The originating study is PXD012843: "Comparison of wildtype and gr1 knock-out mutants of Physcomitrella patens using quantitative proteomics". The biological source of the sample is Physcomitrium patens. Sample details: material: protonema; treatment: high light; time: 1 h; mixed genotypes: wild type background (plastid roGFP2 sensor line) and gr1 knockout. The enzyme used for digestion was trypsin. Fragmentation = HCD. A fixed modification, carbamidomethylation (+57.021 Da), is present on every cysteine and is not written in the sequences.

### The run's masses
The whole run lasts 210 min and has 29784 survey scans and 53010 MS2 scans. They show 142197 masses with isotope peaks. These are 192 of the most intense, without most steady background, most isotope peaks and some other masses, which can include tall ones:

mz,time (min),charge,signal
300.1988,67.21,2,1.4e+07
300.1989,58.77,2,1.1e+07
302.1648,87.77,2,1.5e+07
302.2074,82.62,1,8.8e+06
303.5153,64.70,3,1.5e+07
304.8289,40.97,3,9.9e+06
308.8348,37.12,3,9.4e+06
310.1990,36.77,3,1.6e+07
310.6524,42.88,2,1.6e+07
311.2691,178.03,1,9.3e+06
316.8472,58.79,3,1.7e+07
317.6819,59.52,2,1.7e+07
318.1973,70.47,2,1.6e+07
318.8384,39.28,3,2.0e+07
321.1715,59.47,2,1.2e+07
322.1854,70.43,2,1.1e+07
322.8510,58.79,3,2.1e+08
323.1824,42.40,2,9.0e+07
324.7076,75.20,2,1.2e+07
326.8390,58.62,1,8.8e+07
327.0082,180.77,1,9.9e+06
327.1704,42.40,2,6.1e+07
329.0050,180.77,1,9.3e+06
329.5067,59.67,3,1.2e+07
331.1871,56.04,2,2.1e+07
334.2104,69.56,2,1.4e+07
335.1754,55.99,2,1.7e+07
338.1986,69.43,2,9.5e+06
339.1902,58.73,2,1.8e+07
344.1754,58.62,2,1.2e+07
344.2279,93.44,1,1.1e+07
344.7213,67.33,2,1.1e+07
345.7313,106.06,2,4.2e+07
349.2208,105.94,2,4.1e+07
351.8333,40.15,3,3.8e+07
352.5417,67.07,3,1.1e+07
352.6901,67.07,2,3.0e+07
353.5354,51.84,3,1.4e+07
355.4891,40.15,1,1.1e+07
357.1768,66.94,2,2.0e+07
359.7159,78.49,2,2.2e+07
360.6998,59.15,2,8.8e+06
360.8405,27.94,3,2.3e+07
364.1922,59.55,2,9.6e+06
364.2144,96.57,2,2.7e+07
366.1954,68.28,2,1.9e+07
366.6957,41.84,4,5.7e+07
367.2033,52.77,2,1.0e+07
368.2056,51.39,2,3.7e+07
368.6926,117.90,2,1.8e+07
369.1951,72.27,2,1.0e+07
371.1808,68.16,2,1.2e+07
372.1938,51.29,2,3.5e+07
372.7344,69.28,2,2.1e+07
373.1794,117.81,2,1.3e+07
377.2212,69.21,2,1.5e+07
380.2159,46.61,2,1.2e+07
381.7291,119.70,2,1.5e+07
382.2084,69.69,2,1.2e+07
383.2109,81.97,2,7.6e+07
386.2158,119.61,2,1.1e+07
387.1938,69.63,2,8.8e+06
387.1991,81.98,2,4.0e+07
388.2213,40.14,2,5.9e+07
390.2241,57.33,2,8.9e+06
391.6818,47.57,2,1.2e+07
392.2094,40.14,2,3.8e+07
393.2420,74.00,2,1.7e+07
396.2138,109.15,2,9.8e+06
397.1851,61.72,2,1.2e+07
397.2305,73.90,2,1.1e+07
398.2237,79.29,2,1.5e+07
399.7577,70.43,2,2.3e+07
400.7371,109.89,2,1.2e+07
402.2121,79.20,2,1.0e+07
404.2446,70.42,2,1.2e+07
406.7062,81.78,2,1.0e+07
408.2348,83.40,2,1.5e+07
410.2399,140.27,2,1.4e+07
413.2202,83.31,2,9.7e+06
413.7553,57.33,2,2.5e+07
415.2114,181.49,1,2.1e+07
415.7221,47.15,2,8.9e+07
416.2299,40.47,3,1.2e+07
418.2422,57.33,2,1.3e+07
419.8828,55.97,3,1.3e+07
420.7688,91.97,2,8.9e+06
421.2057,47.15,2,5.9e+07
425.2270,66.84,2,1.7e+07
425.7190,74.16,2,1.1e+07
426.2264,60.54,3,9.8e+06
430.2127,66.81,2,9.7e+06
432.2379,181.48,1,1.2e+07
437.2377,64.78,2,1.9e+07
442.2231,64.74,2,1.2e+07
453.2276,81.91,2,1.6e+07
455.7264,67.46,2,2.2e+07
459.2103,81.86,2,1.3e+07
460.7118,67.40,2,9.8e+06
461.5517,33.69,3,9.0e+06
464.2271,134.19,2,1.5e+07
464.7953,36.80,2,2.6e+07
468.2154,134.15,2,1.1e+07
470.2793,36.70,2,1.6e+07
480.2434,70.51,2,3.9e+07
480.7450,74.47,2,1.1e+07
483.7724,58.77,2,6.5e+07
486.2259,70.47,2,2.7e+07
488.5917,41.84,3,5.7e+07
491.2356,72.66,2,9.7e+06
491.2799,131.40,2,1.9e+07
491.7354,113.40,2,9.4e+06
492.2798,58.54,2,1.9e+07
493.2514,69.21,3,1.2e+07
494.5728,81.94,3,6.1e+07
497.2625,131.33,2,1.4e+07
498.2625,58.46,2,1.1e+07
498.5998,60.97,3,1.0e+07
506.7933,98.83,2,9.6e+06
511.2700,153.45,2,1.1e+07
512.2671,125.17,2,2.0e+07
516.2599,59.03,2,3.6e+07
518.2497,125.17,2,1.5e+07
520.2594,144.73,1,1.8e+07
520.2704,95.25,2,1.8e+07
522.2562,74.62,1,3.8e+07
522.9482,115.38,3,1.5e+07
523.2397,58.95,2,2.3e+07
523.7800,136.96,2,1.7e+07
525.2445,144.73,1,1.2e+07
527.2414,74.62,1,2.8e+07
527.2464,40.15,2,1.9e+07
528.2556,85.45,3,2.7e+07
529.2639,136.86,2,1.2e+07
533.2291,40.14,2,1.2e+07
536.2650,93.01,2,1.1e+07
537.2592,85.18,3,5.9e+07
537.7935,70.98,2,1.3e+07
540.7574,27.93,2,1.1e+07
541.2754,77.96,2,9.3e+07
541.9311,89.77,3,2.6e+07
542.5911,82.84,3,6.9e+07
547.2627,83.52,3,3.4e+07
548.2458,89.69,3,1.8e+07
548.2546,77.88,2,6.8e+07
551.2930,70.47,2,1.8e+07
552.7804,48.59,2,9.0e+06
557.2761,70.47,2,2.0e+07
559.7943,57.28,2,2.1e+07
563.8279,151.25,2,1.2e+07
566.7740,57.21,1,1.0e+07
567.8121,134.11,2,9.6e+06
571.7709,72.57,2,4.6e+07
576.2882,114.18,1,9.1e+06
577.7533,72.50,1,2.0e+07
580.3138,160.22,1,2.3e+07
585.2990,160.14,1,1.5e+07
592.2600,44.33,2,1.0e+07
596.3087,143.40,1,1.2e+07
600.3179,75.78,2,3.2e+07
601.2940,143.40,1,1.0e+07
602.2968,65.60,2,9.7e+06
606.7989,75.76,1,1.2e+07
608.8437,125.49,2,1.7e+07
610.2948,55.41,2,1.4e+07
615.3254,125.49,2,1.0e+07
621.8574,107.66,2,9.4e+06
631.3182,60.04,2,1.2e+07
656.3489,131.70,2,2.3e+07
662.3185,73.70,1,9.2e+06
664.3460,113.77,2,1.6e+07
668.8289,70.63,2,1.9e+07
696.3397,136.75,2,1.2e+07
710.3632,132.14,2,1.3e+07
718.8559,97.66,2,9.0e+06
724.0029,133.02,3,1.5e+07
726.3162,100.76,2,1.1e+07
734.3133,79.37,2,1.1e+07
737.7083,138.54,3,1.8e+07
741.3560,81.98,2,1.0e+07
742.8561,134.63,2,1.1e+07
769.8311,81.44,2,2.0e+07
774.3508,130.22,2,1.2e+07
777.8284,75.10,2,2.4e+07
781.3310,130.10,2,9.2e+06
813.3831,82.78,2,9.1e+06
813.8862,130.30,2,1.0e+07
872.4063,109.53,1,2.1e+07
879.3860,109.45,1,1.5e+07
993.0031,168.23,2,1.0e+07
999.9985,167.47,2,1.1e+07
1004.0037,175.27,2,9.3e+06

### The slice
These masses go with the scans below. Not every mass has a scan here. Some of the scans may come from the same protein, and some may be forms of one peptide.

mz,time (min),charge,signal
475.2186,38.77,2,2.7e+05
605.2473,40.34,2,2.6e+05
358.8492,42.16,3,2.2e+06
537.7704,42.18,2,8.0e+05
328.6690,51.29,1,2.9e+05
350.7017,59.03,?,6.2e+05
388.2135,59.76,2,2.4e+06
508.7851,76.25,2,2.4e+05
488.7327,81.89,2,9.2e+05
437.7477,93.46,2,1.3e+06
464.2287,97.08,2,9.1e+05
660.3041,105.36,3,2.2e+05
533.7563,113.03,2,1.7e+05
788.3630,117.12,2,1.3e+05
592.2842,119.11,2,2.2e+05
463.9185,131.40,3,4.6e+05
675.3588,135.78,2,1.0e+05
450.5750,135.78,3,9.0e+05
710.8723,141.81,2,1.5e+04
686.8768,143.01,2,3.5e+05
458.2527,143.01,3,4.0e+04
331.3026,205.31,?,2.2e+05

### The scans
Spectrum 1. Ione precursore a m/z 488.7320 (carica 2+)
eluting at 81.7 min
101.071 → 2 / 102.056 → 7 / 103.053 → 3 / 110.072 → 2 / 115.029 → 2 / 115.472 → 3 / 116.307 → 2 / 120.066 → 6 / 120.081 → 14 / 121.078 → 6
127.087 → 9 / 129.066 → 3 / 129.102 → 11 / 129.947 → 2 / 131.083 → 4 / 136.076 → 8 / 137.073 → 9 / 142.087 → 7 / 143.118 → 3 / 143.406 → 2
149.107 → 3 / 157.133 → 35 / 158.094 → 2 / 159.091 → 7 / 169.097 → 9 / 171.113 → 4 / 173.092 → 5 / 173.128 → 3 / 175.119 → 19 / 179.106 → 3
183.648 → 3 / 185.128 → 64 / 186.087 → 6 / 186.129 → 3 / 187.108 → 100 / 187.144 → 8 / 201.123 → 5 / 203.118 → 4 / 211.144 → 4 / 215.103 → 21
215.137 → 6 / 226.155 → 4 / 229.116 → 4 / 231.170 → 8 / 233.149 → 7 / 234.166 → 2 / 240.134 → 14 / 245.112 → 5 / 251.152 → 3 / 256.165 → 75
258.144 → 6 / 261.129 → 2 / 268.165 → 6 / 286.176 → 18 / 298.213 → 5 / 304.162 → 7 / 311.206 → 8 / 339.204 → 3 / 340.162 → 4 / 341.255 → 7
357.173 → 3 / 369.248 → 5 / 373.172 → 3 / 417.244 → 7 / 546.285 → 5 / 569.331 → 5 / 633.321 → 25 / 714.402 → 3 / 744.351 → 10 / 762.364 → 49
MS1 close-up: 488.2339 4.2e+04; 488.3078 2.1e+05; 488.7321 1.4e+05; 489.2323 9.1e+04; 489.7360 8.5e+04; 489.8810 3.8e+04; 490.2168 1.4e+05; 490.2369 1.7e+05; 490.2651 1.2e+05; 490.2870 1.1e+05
Possible identities:
- DVESELER [99%]
Protein: a variant or close relative of Predicted protein (LOC112287758, A9TUZ9)
Identified fragments:
m/z 187.108: a2
m/z 762.364: y6
m/z 633.321: y5
m/z 215.103: b2
m/z 175.119: y1
m/z 744.351: y6-H2O
m/z 304.162: y2
m/z 417.244: y3
m/z 102.056: imm E
m/z 546.285: y4
m/z 373.172: y6-NH3++
m/z 158.094: y1-NH3

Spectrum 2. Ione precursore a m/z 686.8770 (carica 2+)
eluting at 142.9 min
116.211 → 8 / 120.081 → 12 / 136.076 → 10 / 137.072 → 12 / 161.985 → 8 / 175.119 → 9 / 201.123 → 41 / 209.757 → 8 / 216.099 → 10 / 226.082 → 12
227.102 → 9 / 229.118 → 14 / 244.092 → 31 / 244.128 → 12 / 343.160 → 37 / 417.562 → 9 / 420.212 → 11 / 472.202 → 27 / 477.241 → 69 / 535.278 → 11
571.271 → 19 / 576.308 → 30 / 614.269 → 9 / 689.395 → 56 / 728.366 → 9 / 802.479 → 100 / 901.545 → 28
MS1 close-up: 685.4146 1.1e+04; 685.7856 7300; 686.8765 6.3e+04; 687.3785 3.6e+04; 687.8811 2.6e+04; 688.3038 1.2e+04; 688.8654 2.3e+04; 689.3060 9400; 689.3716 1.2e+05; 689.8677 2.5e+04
Possible identities:
- DLNEVILVGGSTR [99%]
Protein: Uncharacterized protein (LOC112284738, A0A2K1KBS1)
Identified fragments:
m/z 802.479: y8
m/z 477.241: y5
m/z 689.395: y7
m/z 201.123: a2
m/z 343.160: b3
m/z 244.092: NE internal
m/z 576.308: y6
m/z 901.545: y9
m/z 472.202: b4
m/z 571.271: b5
m/z 229.118: b2
m/z 226.082: NE-H2O internal
m/z 216.099: NE-CO internal
m/z 175.119: y1

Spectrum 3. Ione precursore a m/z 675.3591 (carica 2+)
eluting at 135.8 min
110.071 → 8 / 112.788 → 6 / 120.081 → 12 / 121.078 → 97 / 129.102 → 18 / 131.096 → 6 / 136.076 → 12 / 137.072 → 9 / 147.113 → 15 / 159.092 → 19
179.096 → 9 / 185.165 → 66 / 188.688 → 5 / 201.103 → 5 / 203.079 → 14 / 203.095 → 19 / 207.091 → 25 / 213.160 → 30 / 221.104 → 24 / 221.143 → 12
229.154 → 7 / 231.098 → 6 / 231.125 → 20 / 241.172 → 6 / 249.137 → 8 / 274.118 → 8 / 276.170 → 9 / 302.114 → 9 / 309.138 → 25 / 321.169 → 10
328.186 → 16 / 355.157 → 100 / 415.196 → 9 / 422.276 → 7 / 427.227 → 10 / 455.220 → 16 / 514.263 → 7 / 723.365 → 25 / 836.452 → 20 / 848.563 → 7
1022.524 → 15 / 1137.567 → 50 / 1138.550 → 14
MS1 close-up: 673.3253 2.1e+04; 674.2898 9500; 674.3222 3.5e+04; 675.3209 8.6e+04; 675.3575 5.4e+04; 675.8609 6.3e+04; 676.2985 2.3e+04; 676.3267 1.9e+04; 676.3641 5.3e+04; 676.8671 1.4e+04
Possible identities:
- IVDWLADDFKK [99%]
Protein: Uncharacterized protein (LOC112284738, A0A2K1KBS1)
Identified fragments:
m/z 185.165: a2
m/z 1137.567: y9
m/z 213.160: b2
m/z 723.365: y6
m/z 836.452: y7
m/z 159.092: imm W
m/z 129.102: y1-H2O
m/z 328.186: b3
m/z 1022.524: y8
m/z 147.113: y1
m/z 120.081: imm F
m/z 415.196: DWL internal
m/z 514.263: b4
m/z 422.276: y3

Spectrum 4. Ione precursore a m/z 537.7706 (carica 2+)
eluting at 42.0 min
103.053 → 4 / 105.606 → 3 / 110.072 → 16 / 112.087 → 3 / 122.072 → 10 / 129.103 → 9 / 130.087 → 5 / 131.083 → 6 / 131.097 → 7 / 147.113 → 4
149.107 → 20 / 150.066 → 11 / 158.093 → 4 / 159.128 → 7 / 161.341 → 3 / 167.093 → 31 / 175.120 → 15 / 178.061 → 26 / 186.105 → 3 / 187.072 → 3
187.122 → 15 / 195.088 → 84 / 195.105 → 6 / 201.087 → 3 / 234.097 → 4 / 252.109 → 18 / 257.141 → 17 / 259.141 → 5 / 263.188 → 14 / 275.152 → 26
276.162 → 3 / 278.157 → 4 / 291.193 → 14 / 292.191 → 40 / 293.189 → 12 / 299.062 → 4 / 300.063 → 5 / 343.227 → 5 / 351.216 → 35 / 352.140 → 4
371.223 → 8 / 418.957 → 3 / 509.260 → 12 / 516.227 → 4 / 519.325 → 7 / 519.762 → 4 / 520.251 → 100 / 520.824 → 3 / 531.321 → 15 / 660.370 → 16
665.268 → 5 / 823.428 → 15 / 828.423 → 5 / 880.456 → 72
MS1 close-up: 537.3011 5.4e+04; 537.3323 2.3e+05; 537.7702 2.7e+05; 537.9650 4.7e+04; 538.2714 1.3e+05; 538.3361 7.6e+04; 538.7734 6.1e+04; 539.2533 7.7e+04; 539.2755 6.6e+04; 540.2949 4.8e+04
Possible identities:
- GHGYEGVVTR [99%]
Protein: Predicted protein (LOC112287758, A9TUZ9)
Identified fragments:
m/z 195.088: b2
m/z 880.456: y8
m/z 167.093: a2
m/z 252.109: b3
m/z 110.072: imm H
m/z 660.370: y6
m/z 531.321: y5
m/z 823.428: y7
m/z 175.120: y1
m/z 509.260: y9++
m/z 259.141: y2-NH3
m/z 234.097: b3-H2O
m/z 158.093: y1-NH3
m/z 112.087: imm R-NH3
m/z 276.162: y2

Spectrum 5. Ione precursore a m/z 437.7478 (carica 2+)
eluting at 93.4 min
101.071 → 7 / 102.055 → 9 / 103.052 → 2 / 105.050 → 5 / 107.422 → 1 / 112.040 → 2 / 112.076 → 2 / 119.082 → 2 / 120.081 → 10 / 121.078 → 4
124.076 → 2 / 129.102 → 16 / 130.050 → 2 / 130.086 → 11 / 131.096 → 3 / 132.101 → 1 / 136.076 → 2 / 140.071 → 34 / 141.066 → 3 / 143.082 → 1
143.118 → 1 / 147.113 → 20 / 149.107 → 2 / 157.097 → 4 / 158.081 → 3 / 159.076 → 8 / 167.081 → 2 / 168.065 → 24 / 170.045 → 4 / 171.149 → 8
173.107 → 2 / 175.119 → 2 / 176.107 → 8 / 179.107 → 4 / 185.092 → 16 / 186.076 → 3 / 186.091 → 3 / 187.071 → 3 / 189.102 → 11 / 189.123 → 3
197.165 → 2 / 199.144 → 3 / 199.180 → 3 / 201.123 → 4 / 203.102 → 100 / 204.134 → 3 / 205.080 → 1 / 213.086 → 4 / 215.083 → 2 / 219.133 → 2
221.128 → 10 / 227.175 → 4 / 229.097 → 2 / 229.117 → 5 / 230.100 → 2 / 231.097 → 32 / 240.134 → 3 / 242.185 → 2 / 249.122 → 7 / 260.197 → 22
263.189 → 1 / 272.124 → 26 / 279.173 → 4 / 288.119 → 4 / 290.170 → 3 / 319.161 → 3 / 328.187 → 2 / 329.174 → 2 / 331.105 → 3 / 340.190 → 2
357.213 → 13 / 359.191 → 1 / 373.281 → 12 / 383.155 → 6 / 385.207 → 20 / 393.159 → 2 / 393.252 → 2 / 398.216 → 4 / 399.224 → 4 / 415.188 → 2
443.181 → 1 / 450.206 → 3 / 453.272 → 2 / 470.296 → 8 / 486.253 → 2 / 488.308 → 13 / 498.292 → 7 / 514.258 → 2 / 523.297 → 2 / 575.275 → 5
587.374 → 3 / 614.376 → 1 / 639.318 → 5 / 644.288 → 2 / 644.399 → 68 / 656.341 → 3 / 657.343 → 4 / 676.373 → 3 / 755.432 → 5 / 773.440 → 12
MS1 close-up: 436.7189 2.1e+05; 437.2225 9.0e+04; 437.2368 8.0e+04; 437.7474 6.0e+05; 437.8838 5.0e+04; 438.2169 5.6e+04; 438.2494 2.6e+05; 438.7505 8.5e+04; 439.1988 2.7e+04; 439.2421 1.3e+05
Possible identities:
- TEGVDLLK [99%]
Protein: Uncharacterized protein (LOC112284738, A0A2K1KBS1)
Identified fragments:
m/z 203.102: a2
m/z 644.399: y6
m/z 231.097: b2
m/z 272.124: GVD internal
m/z 260.197: y2
m/z 385.207: GVDL internal
m/z 147.113: y1
m/z 129.102: y1-H2O
m/z 488.308: y4
m/z 373.281: y3
m/z 773.440: y7
m/z 130.086: y1-NH3
m/z 102.055: imm E
m/z 470.296: y4-H2O
m/z 159.076: EG-CO internal
m/z 755.432: y7-H2O
m/z 229.117: DL internal
m/z 288.119: b3
m/z 227.175: LL internal
m/z 157.097: GV internal
m/z 201.123: DL-CO internal
m/z 213.086: b2-H2O
m/z 187.071: EG internal
m/z 199.180: LL-CO internal
m/z 587.374: y5
m/z 328.187: VDL internal
m/z 242.185: y2-H2O

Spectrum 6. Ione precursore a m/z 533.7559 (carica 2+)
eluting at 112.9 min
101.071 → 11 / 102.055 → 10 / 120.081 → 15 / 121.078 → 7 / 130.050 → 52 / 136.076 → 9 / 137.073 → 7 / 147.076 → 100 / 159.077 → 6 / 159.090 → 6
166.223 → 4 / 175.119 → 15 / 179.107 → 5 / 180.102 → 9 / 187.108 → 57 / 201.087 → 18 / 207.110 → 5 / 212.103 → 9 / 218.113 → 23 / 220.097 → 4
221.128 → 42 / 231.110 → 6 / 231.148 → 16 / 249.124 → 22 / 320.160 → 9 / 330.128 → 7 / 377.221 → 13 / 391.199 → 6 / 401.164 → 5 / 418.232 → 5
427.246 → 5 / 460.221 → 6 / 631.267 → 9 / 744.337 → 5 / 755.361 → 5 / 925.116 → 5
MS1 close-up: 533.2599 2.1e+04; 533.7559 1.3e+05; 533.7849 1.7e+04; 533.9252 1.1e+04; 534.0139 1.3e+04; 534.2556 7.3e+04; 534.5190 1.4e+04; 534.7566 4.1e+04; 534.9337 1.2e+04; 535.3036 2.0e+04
Possible identities:
- TFAAEEISAQ [99%]
Protein: Uncharacterized protein (LOC112284738, A0A2K1KBS1)
Identified fragments:
m/z 147.076: y1
m/z 130.050: y1-NH3
m/z 221.128: a2
m/z 218.113: y2
m/z 249.124: b2
m/z 201.087: y2-NH3
m/z 120.081: imm F
m/z 101.071: imm Q
m/z 102.055: imm E
m/z 320.160: b3
m/z 631.267: b6-H2O
m/z 330.128: AEE internal
m/z 231.110: b2-H2O
m/z 159.077: SA internal
m/z 391.199: b4
m/z 418.232: y4
m/z 401.164: AAEE internal

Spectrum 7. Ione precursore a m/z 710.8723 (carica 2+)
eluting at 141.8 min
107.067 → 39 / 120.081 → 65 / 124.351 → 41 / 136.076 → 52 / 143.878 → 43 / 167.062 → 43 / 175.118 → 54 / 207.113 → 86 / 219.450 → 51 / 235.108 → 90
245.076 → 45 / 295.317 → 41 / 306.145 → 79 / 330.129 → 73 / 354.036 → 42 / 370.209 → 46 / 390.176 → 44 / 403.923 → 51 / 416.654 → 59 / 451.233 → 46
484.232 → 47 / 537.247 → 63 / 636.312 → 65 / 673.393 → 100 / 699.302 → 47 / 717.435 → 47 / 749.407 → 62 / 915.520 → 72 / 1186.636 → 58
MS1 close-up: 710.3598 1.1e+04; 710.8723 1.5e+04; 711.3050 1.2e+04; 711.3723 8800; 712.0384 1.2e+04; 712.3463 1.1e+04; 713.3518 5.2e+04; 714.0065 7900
Possible identities:
- SFAAEEISAQVLR [65%]
Protein: a variant or close relative of Uncharacterized protein (LOC112284738, A0A2K1KBS1), if the peptide is right
Identified fragments:
m/z 673.393: y6
m/z 235.108: b2
m/z 207.113: a2
m/z 306.145: b3
m/z 330.129: AEE internal
m/z 915.520: y8
m/z 120.081: imm F
m/z 1186.636: y11
m/z 175.118: y1

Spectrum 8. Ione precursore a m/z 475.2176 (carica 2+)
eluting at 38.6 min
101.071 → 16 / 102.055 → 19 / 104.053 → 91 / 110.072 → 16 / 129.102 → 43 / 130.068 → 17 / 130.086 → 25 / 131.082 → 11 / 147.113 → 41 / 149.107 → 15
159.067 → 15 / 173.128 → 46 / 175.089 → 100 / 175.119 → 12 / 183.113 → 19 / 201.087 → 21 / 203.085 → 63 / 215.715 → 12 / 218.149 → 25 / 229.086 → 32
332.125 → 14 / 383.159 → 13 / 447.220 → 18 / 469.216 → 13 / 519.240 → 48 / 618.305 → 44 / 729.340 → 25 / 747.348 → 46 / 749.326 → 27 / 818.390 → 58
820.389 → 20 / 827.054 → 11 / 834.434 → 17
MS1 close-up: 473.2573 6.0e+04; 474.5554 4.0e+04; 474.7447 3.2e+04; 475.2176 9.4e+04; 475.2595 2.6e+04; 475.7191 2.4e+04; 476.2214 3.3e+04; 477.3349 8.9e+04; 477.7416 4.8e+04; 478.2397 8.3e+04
Possible identities:
- MAEVGDEAK [99%]
Protein: Uncharacterized protein (LOC112284738, A0A2K1KBS1)
Identified fragments:
m/z 175.089: a2
m/z 104.053: imm M
m/z 203.085: b2
m/z 818.390: y8
m/z 519.240: y5
m/z 747.348: y7
m/z 618.305: y6
m/z 129.102: y1-H2O
m/z 147.113: y1
m/z 130.086: y1-NH3
m/z 729.340: y7-H2O
m/z 218.149: y2
m/z 201.087: AE internal
m/z 102.055: imm E
m/z 332.125: b3

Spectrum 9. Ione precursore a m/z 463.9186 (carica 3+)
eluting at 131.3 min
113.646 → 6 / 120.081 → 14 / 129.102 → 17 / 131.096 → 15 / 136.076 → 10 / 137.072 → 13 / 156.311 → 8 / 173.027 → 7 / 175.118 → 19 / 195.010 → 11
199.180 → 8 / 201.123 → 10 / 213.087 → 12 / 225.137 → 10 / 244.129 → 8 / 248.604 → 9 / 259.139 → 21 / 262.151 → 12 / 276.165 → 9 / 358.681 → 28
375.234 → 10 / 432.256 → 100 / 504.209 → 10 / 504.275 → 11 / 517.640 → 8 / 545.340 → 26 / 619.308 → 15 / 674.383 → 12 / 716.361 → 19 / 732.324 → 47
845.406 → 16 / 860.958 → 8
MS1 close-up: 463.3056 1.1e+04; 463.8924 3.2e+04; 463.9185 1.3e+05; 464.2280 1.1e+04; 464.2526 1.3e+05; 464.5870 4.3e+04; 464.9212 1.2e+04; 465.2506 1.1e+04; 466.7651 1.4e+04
Possible identities:
- KDEMIDIIGVTR [99%]
Protein: Predicted protein (LOC112287758, A9TUZ9)
Identified fragments:
m/z 432.256: y4
m/z 732.324: b6
m/z 545.340: y5
m/z 259.139: y2-NH3
m/z 175.118: y1
m/z 845.406: b7
m/z 375.234: y3
m/z 504.209: b4
m/z 201.123: VT internal
m/z 276.165: y2
m/z 244.129: b2

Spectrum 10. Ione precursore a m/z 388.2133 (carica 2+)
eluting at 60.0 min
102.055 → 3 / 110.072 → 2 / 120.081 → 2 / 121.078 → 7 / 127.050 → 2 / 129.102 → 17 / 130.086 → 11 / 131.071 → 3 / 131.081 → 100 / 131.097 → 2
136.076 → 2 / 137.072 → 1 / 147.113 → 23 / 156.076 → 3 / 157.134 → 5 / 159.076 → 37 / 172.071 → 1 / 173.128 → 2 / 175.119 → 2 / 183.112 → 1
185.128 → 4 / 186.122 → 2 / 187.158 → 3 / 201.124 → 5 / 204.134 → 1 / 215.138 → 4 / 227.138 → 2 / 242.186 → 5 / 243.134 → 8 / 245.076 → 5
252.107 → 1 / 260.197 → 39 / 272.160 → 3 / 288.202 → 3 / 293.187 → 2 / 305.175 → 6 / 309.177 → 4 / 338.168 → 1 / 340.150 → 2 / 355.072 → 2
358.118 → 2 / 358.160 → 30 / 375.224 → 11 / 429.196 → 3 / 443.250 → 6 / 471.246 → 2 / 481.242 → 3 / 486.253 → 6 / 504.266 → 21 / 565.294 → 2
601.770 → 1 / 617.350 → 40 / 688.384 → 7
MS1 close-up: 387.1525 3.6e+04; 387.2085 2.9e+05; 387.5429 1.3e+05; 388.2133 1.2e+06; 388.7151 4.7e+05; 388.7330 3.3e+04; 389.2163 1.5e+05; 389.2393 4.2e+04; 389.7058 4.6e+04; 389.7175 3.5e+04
Possible identities:
- SALEDIK [99%]
Protein: Predicted protein (LOC112287758, A9TUZ9)
Identified fragments:
m/z 131.081: a2
m/z 617.350: y5
m/z 260.197: y2
m/z 159.076: b2
m/z 358.160: LED internal
m/z 147.113: y1
m/z 504.266: y4
m/z 129.102: y1-H2O
m/z 375.224: y3
m/z 130.086: y1-NH3
m/z 243.134: LE internal
m/z 688.384: y6
m/z 486.253: y4-H2O
m/z 245.076: ED internal
m/z 157.134: AL-CO internal
m/z 242.186: y2-H2O
m/z 215.138: LE-CO internal
m/z 185.128: AL internal
m/z 309.177: y5++
m/z 429.196: ALED internal
m/z 272.160: b3
m/z 102.055: imm E
m/z 471.246: LEDI internal
m/z 340.150: LED-H2O internal

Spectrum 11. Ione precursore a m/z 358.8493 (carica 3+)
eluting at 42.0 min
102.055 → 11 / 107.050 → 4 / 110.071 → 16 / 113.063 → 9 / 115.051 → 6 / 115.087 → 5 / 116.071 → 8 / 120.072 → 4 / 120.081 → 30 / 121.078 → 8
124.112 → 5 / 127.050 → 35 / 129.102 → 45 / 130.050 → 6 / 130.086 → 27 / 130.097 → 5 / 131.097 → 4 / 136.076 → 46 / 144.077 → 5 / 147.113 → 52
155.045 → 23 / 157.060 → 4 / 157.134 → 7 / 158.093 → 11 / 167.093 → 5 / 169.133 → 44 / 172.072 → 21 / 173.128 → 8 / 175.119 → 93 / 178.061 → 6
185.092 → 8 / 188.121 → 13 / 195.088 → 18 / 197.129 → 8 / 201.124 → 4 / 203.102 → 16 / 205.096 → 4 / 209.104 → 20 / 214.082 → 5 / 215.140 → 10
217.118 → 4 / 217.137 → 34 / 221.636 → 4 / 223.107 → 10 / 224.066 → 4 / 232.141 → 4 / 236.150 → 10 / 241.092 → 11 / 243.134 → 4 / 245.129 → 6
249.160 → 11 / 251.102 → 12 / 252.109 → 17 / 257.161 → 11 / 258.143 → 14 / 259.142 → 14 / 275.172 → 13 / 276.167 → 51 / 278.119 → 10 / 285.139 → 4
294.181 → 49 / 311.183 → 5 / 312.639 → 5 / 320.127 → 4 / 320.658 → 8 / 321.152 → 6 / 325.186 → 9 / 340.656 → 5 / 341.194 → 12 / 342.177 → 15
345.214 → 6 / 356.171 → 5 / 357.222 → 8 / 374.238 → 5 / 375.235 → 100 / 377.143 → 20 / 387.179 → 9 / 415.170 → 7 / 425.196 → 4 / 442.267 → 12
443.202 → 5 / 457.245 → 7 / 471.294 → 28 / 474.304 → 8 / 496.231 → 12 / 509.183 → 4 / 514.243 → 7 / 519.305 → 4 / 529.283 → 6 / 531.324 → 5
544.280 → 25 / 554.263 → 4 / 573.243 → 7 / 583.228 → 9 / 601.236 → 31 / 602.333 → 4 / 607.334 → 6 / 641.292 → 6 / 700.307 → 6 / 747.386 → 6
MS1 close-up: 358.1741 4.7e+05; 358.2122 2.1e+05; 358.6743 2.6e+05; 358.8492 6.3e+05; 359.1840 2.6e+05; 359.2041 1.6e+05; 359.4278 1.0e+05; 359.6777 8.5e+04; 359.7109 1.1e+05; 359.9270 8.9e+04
Same neutral mass as scan 4, in a different charge state and at about the same time. The peaks in common include scan 4's b2, b3, y1, y2 and y5.
Possible identities:
- GHGYEGVVTR [99%]
Protein: Predicted protein (LOC112287758, A9TUZ9)
Identified fragments:
m/z 375.235: y3
m/z 175.119: y1
m/z 276.167: y2
m/z 136.076: imm Y
m/z 601.236: b6
m/z 195.088: b2
m/z 252.109: b3
m/z 110.071: imm H
m/z 259.142: y2-NH3
m/z 188.121: y3++
m/z 257.161: y5-H2O++
m/z 158.093: y1-NH3
m/z 102.055: imm E
m/z 387.179: a4
m/z 583.228: b6-H2O
m/z 474.304: y4
m/z 357.222: y3-H2O
m/z 415.170: b4
m/z 573.243: a6
m/z 700.307: b7
m/z 531.324: y5
m/z 167.093: a2

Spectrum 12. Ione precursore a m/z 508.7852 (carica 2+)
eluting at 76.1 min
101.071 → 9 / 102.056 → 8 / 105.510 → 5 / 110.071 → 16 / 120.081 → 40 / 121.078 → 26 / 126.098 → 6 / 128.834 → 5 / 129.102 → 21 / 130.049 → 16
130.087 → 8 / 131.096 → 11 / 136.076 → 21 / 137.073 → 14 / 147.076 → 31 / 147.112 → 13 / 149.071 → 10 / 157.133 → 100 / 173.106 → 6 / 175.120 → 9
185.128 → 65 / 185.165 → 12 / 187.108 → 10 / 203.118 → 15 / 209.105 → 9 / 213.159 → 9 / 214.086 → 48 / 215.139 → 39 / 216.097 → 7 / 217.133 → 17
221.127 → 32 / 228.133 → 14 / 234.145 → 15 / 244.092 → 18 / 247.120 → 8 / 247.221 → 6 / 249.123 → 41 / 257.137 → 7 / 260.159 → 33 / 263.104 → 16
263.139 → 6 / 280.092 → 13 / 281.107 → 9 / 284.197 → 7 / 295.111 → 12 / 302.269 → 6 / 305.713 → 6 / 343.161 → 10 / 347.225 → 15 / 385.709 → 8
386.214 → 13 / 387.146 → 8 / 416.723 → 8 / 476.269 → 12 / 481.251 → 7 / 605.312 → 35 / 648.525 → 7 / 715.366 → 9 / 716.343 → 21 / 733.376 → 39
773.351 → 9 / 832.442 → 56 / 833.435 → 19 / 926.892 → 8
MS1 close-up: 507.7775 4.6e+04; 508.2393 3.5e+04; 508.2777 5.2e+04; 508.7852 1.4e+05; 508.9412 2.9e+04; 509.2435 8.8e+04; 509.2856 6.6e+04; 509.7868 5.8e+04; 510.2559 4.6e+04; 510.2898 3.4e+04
Possible identities:
- ALVQEELSK [99%]
Protein: Clustered mitochondria protein homolog (LOC112293433, A0A2K1J799)
Identified fragments:
m/z 157.133: a2
m/z 185.128: b2
m/z 832.442: y7
m/z 733.376: y6
m/z 605.312: y5
m/z 129.102: y1-H2O
m/z 716.343: y6-NH3
m/z 234.145: y2
m/z 347.225: y3
m/z 147.112: y1
m/z 476.269: y4
m/z 101.071: imm Q
m/z 715.366: y6-H2O
m/z 416.723: y7++
m/z 102.056: imm E
m/z 130.087: y1-NH3
m/z 284.197: b3

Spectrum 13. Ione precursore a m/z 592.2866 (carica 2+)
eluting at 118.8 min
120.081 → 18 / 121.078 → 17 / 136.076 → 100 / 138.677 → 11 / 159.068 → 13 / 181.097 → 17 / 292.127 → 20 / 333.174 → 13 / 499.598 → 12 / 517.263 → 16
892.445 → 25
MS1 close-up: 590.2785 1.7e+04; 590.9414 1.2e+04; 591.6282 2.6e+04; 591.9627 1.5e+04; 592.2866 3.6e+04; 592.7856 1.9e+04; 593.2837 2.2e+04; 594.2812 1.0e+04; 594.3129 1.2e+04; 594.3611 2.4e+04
Possible identities:
- YQFDLPSDAK [90%]
Protein: Clustered mitochondria protein homolog (LOC112293433, A0A2K1J799)
Identified fragments:
m/z 136.076: imm Y
m/z 892.445: y8
m/z 292.127: b2
m/z 120.081: imm F
m/z 517.263: y5
m/z 333.174: y3

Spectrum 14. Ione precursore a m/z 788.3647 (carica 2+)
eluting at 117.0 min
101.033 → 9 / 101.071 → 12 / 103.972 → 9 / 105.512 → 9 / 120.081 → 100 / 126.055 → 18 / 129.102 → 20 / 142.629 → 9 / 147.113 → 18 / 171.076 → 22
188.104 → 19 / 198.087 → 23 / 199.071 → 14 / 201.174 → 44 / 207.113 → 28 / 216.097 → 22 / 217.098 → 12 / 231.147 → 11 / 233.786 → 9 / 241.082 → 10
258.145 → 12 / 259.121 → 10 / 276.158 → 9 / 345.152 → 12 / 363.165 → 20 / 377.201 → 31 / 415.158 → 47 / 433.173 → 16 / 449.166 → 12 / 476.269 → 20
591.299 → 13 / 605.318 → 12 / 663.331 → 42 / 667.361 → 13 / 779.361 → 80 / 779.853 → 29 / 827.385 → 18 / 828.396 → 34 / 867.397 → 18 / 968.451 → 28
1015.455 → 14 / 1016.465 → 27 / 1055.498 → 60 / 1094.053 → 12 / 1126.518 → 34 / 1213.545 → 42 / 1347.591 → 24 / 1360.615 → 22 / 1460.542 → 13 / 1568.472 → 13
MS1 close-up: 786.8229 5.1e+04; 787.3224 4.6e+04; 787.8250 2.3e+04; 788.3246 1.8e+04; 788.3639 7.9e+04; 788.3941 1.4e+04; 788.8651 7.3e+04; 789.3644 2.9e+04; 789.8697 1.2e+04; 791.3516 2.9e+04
Possible identities:
- QSFSASTEFDVTEK [99%]
Protein: a variant or close relative of Predicted protein (LOC112287758, A9TUZ9)
Identified fragments:
m/z 120.081: imm F
m/z 779.361: parent-H2O++
m/z 1055.498: y9
m/z 1213.545: y11
m/z 1126.518: y10
m/z 377.201: y3
m/z 779.853: parent-NH3++
m/z 968.451: y8
m/z 198.087: b2-H2O
m/z 216.097: b2
m/z 1360.615: y12
m/z 363.165: b3
m/z 476.269: y4
m/z 129.102: y1-H2O
m/z 188.104: a2
m/z 147.113: y1
m/z 867.397: y7
m/z 433.173: b4-NH3
m/z 199.071: b2-NH3
m/z 591.299: y5
m/z 101.071: a1
m/z 345.152: b3-H2O
m/z 258.145: y2-H2O
m/z 276.158: y2

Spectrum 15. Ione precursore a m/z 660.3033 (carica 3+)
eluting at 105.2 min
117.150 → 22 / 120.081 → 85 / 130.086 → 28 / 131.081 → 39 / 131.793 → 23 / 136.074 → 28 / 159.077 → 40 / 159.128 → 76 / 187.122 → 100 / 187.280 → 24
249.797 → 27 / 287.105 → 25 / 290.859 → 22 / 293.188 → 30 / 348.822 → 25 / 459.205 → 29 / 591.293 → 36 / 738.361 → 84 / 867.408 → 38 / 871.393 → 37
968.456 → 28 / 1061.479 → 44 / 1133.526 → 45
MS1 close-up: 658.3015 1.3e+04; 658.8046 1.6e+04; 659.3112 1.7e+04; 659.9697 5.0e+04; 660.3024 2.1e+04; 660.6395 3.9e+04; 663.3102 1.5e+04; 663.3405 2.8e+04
Possible identities:
- SADKESFSASTEFDVTEK at M+1 [90%]
Protein: Predicted protein (LOC112287758, A9TUZ9)
Identified fragments:
m/z 120.081: imm F
m/z 738.361: y6
m/z 159.077: b2
m/z 131.081: a2
m/z 867.408: y7
m/z 591.293: y5
m/z 130.086: y1-NH3
m/z 968.456: y8

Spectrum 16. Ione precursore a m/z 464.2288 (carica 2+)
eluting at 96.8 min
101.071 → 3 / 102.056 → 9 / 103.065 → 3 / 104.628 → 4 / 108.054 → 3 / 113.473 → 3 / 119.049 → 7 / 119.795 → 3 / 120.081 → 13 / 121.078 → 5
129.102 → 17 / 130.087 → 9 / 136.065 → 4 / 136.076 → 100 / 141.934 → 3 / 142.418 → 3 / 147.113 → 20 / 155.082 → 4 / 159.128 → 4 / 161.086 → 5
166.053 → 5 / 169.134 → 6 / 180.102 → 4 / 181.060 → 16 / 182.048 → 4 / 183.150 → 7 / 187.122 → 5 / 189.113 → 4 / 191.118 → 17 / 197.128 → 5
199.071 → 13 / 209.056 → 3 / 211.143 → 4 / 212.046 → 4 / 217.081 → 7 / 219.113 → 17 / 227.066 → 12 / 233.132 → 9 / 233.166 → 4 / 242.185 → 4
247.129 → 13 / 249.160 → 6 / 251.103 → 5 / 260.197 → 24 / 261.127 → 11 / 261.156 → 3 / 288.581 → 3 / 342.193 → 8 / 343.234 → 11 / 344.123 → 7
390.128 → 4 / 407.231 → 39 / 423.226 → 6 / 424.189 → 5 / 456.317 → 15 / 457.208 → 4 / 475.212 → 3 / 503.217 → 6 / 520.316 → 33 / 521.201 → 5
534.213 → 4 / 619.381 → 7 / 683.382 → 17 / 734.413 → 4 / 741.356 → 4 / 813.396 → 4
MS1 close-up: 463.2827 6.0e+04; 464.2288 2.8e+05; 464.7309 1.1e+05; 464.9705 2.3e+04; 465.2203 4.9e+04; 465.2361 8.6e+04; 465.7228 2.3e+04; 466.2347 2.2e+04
Possible identities:
- EDYLM(+15.99)LK [50%]
- EDYLM(+15.99)IK [50%]
Protein: Predicted protein (LOC112287758, A9TUZ9)
Identified fragments (best match):
m/z 136.076: imm Y
m/z 407.231: y3
m/z 520.316: y4
m/z 260.197: y2
m/z 147.113: y1
m/z 129.102: y1-H2O
m/z 683.382: y5
m/z 456.317: y4-CH4SO
m/z 227.066: b2-H2O
m/z 343.234: y3-CH4SO
m/z 261.127: LM(+15.99) internal
m/z 233.132: LM(+15.99)-CO internal
m/z 102.056: a1
m/z 130.087: y1-NH3
m/z 342.193: y5++
m/z 217.081: a2
m/z 619.381: y5-CH4SO
m/z 503.217: b4-H2O
m/z 424.189: YLM(+15.99) internal
m/z 390.128: b3-H2O
m/z 734.413: y6-CH4SO
m/z 242.185: y2-H2O

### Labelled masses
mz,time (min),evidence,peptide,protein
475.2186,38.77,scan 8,MAEVGDEAK,Uncharacterized protein (A0A2K1KBS1)
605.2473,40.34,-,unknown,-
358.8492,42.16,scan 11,GHGYEGVVTR,Predicted protein (A9TUZ9)
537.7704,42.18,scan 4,GHGYEGVVTR,Predicted protein (A9TUZ9)
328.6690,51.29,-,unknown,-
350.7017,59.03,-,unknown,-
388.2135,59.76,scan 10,SALEDIK,Predicted protein (A9TUZ9)
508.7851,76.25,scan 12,ALVQEELSK,Clustered mitochondria protein homolog (A0A2K1J799)
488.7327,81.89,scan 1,DVESELER,a variant or close relative of Predicted protein (A9TUZ9)
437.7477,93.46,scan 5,TEGVDLLK,Uncharacterized protein (A0A2K1KBS1)
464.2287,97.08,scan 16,EDYLM(+15.99)LK (I or L uncertain),Predicted protein (A9TUZ9)
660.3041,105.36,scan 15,SADKESFSASTEFDVTEK at M+1,Predicted protein (A9TUZ9)
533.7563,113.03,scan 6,TFAAEEISAQ,Uncharacterized protein (A0A2K1KBS1)
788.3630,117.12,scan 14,QSFSASTEFDVTEK,a variant or close relative of Predicted protein (A9TUZ9)
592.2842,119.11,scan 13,YQFDLPSDAK,Clustered mitochondria protein homolog (A0A2K1J799)
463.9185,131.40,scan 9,KDEMIDIIGVTR,Predicted protein (A9TUZ9)
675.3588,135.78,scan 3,IVDWLADDFKK,Uncharacterized protein (A0A2K1KBS1)
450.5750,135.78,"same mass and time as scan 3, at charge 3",IVDWLADDFKK,Uncharacterized protein (A0A2K1KBS1)
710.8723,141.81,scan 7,SFAAEEISAQVLR (uncertain),"a variant or close relative of Uncharacterized protein (A0A2K1KBS1), if the peptide is right"
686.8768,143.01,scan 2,DLNEVILVGGSTR,Uncharacterized protein (A0A2K1KBS1)
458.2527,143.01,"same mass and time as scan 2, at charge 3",DLNEVILVGGSTR,Uncharacterized protein (A0A2K1KBS1)
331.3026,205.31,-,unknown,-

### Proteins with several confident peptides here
- Scans 1, 4, 9, 10, 11, 14, 15 and 16: 7 peptides of Predicted protein (LOC112287758, A9TUZ9) or of its close relatives.
- Scans 2, 3, 5, 6 and 8: 5 peptides of Uncharacterized protein (LOC112284738, A0A2K1KBS1). These scans cover residues 154-162, 186-195, 308-326 and 405-417 of its 714 residues. Scan 7 may belong here too.
- Scans 12 and 13: 2 peptides of Clustered mitochondria protein homolog (LOC112293433, A0A2K1J799). These scans cover residues 749-757 and 946-955 of its 1440 residues.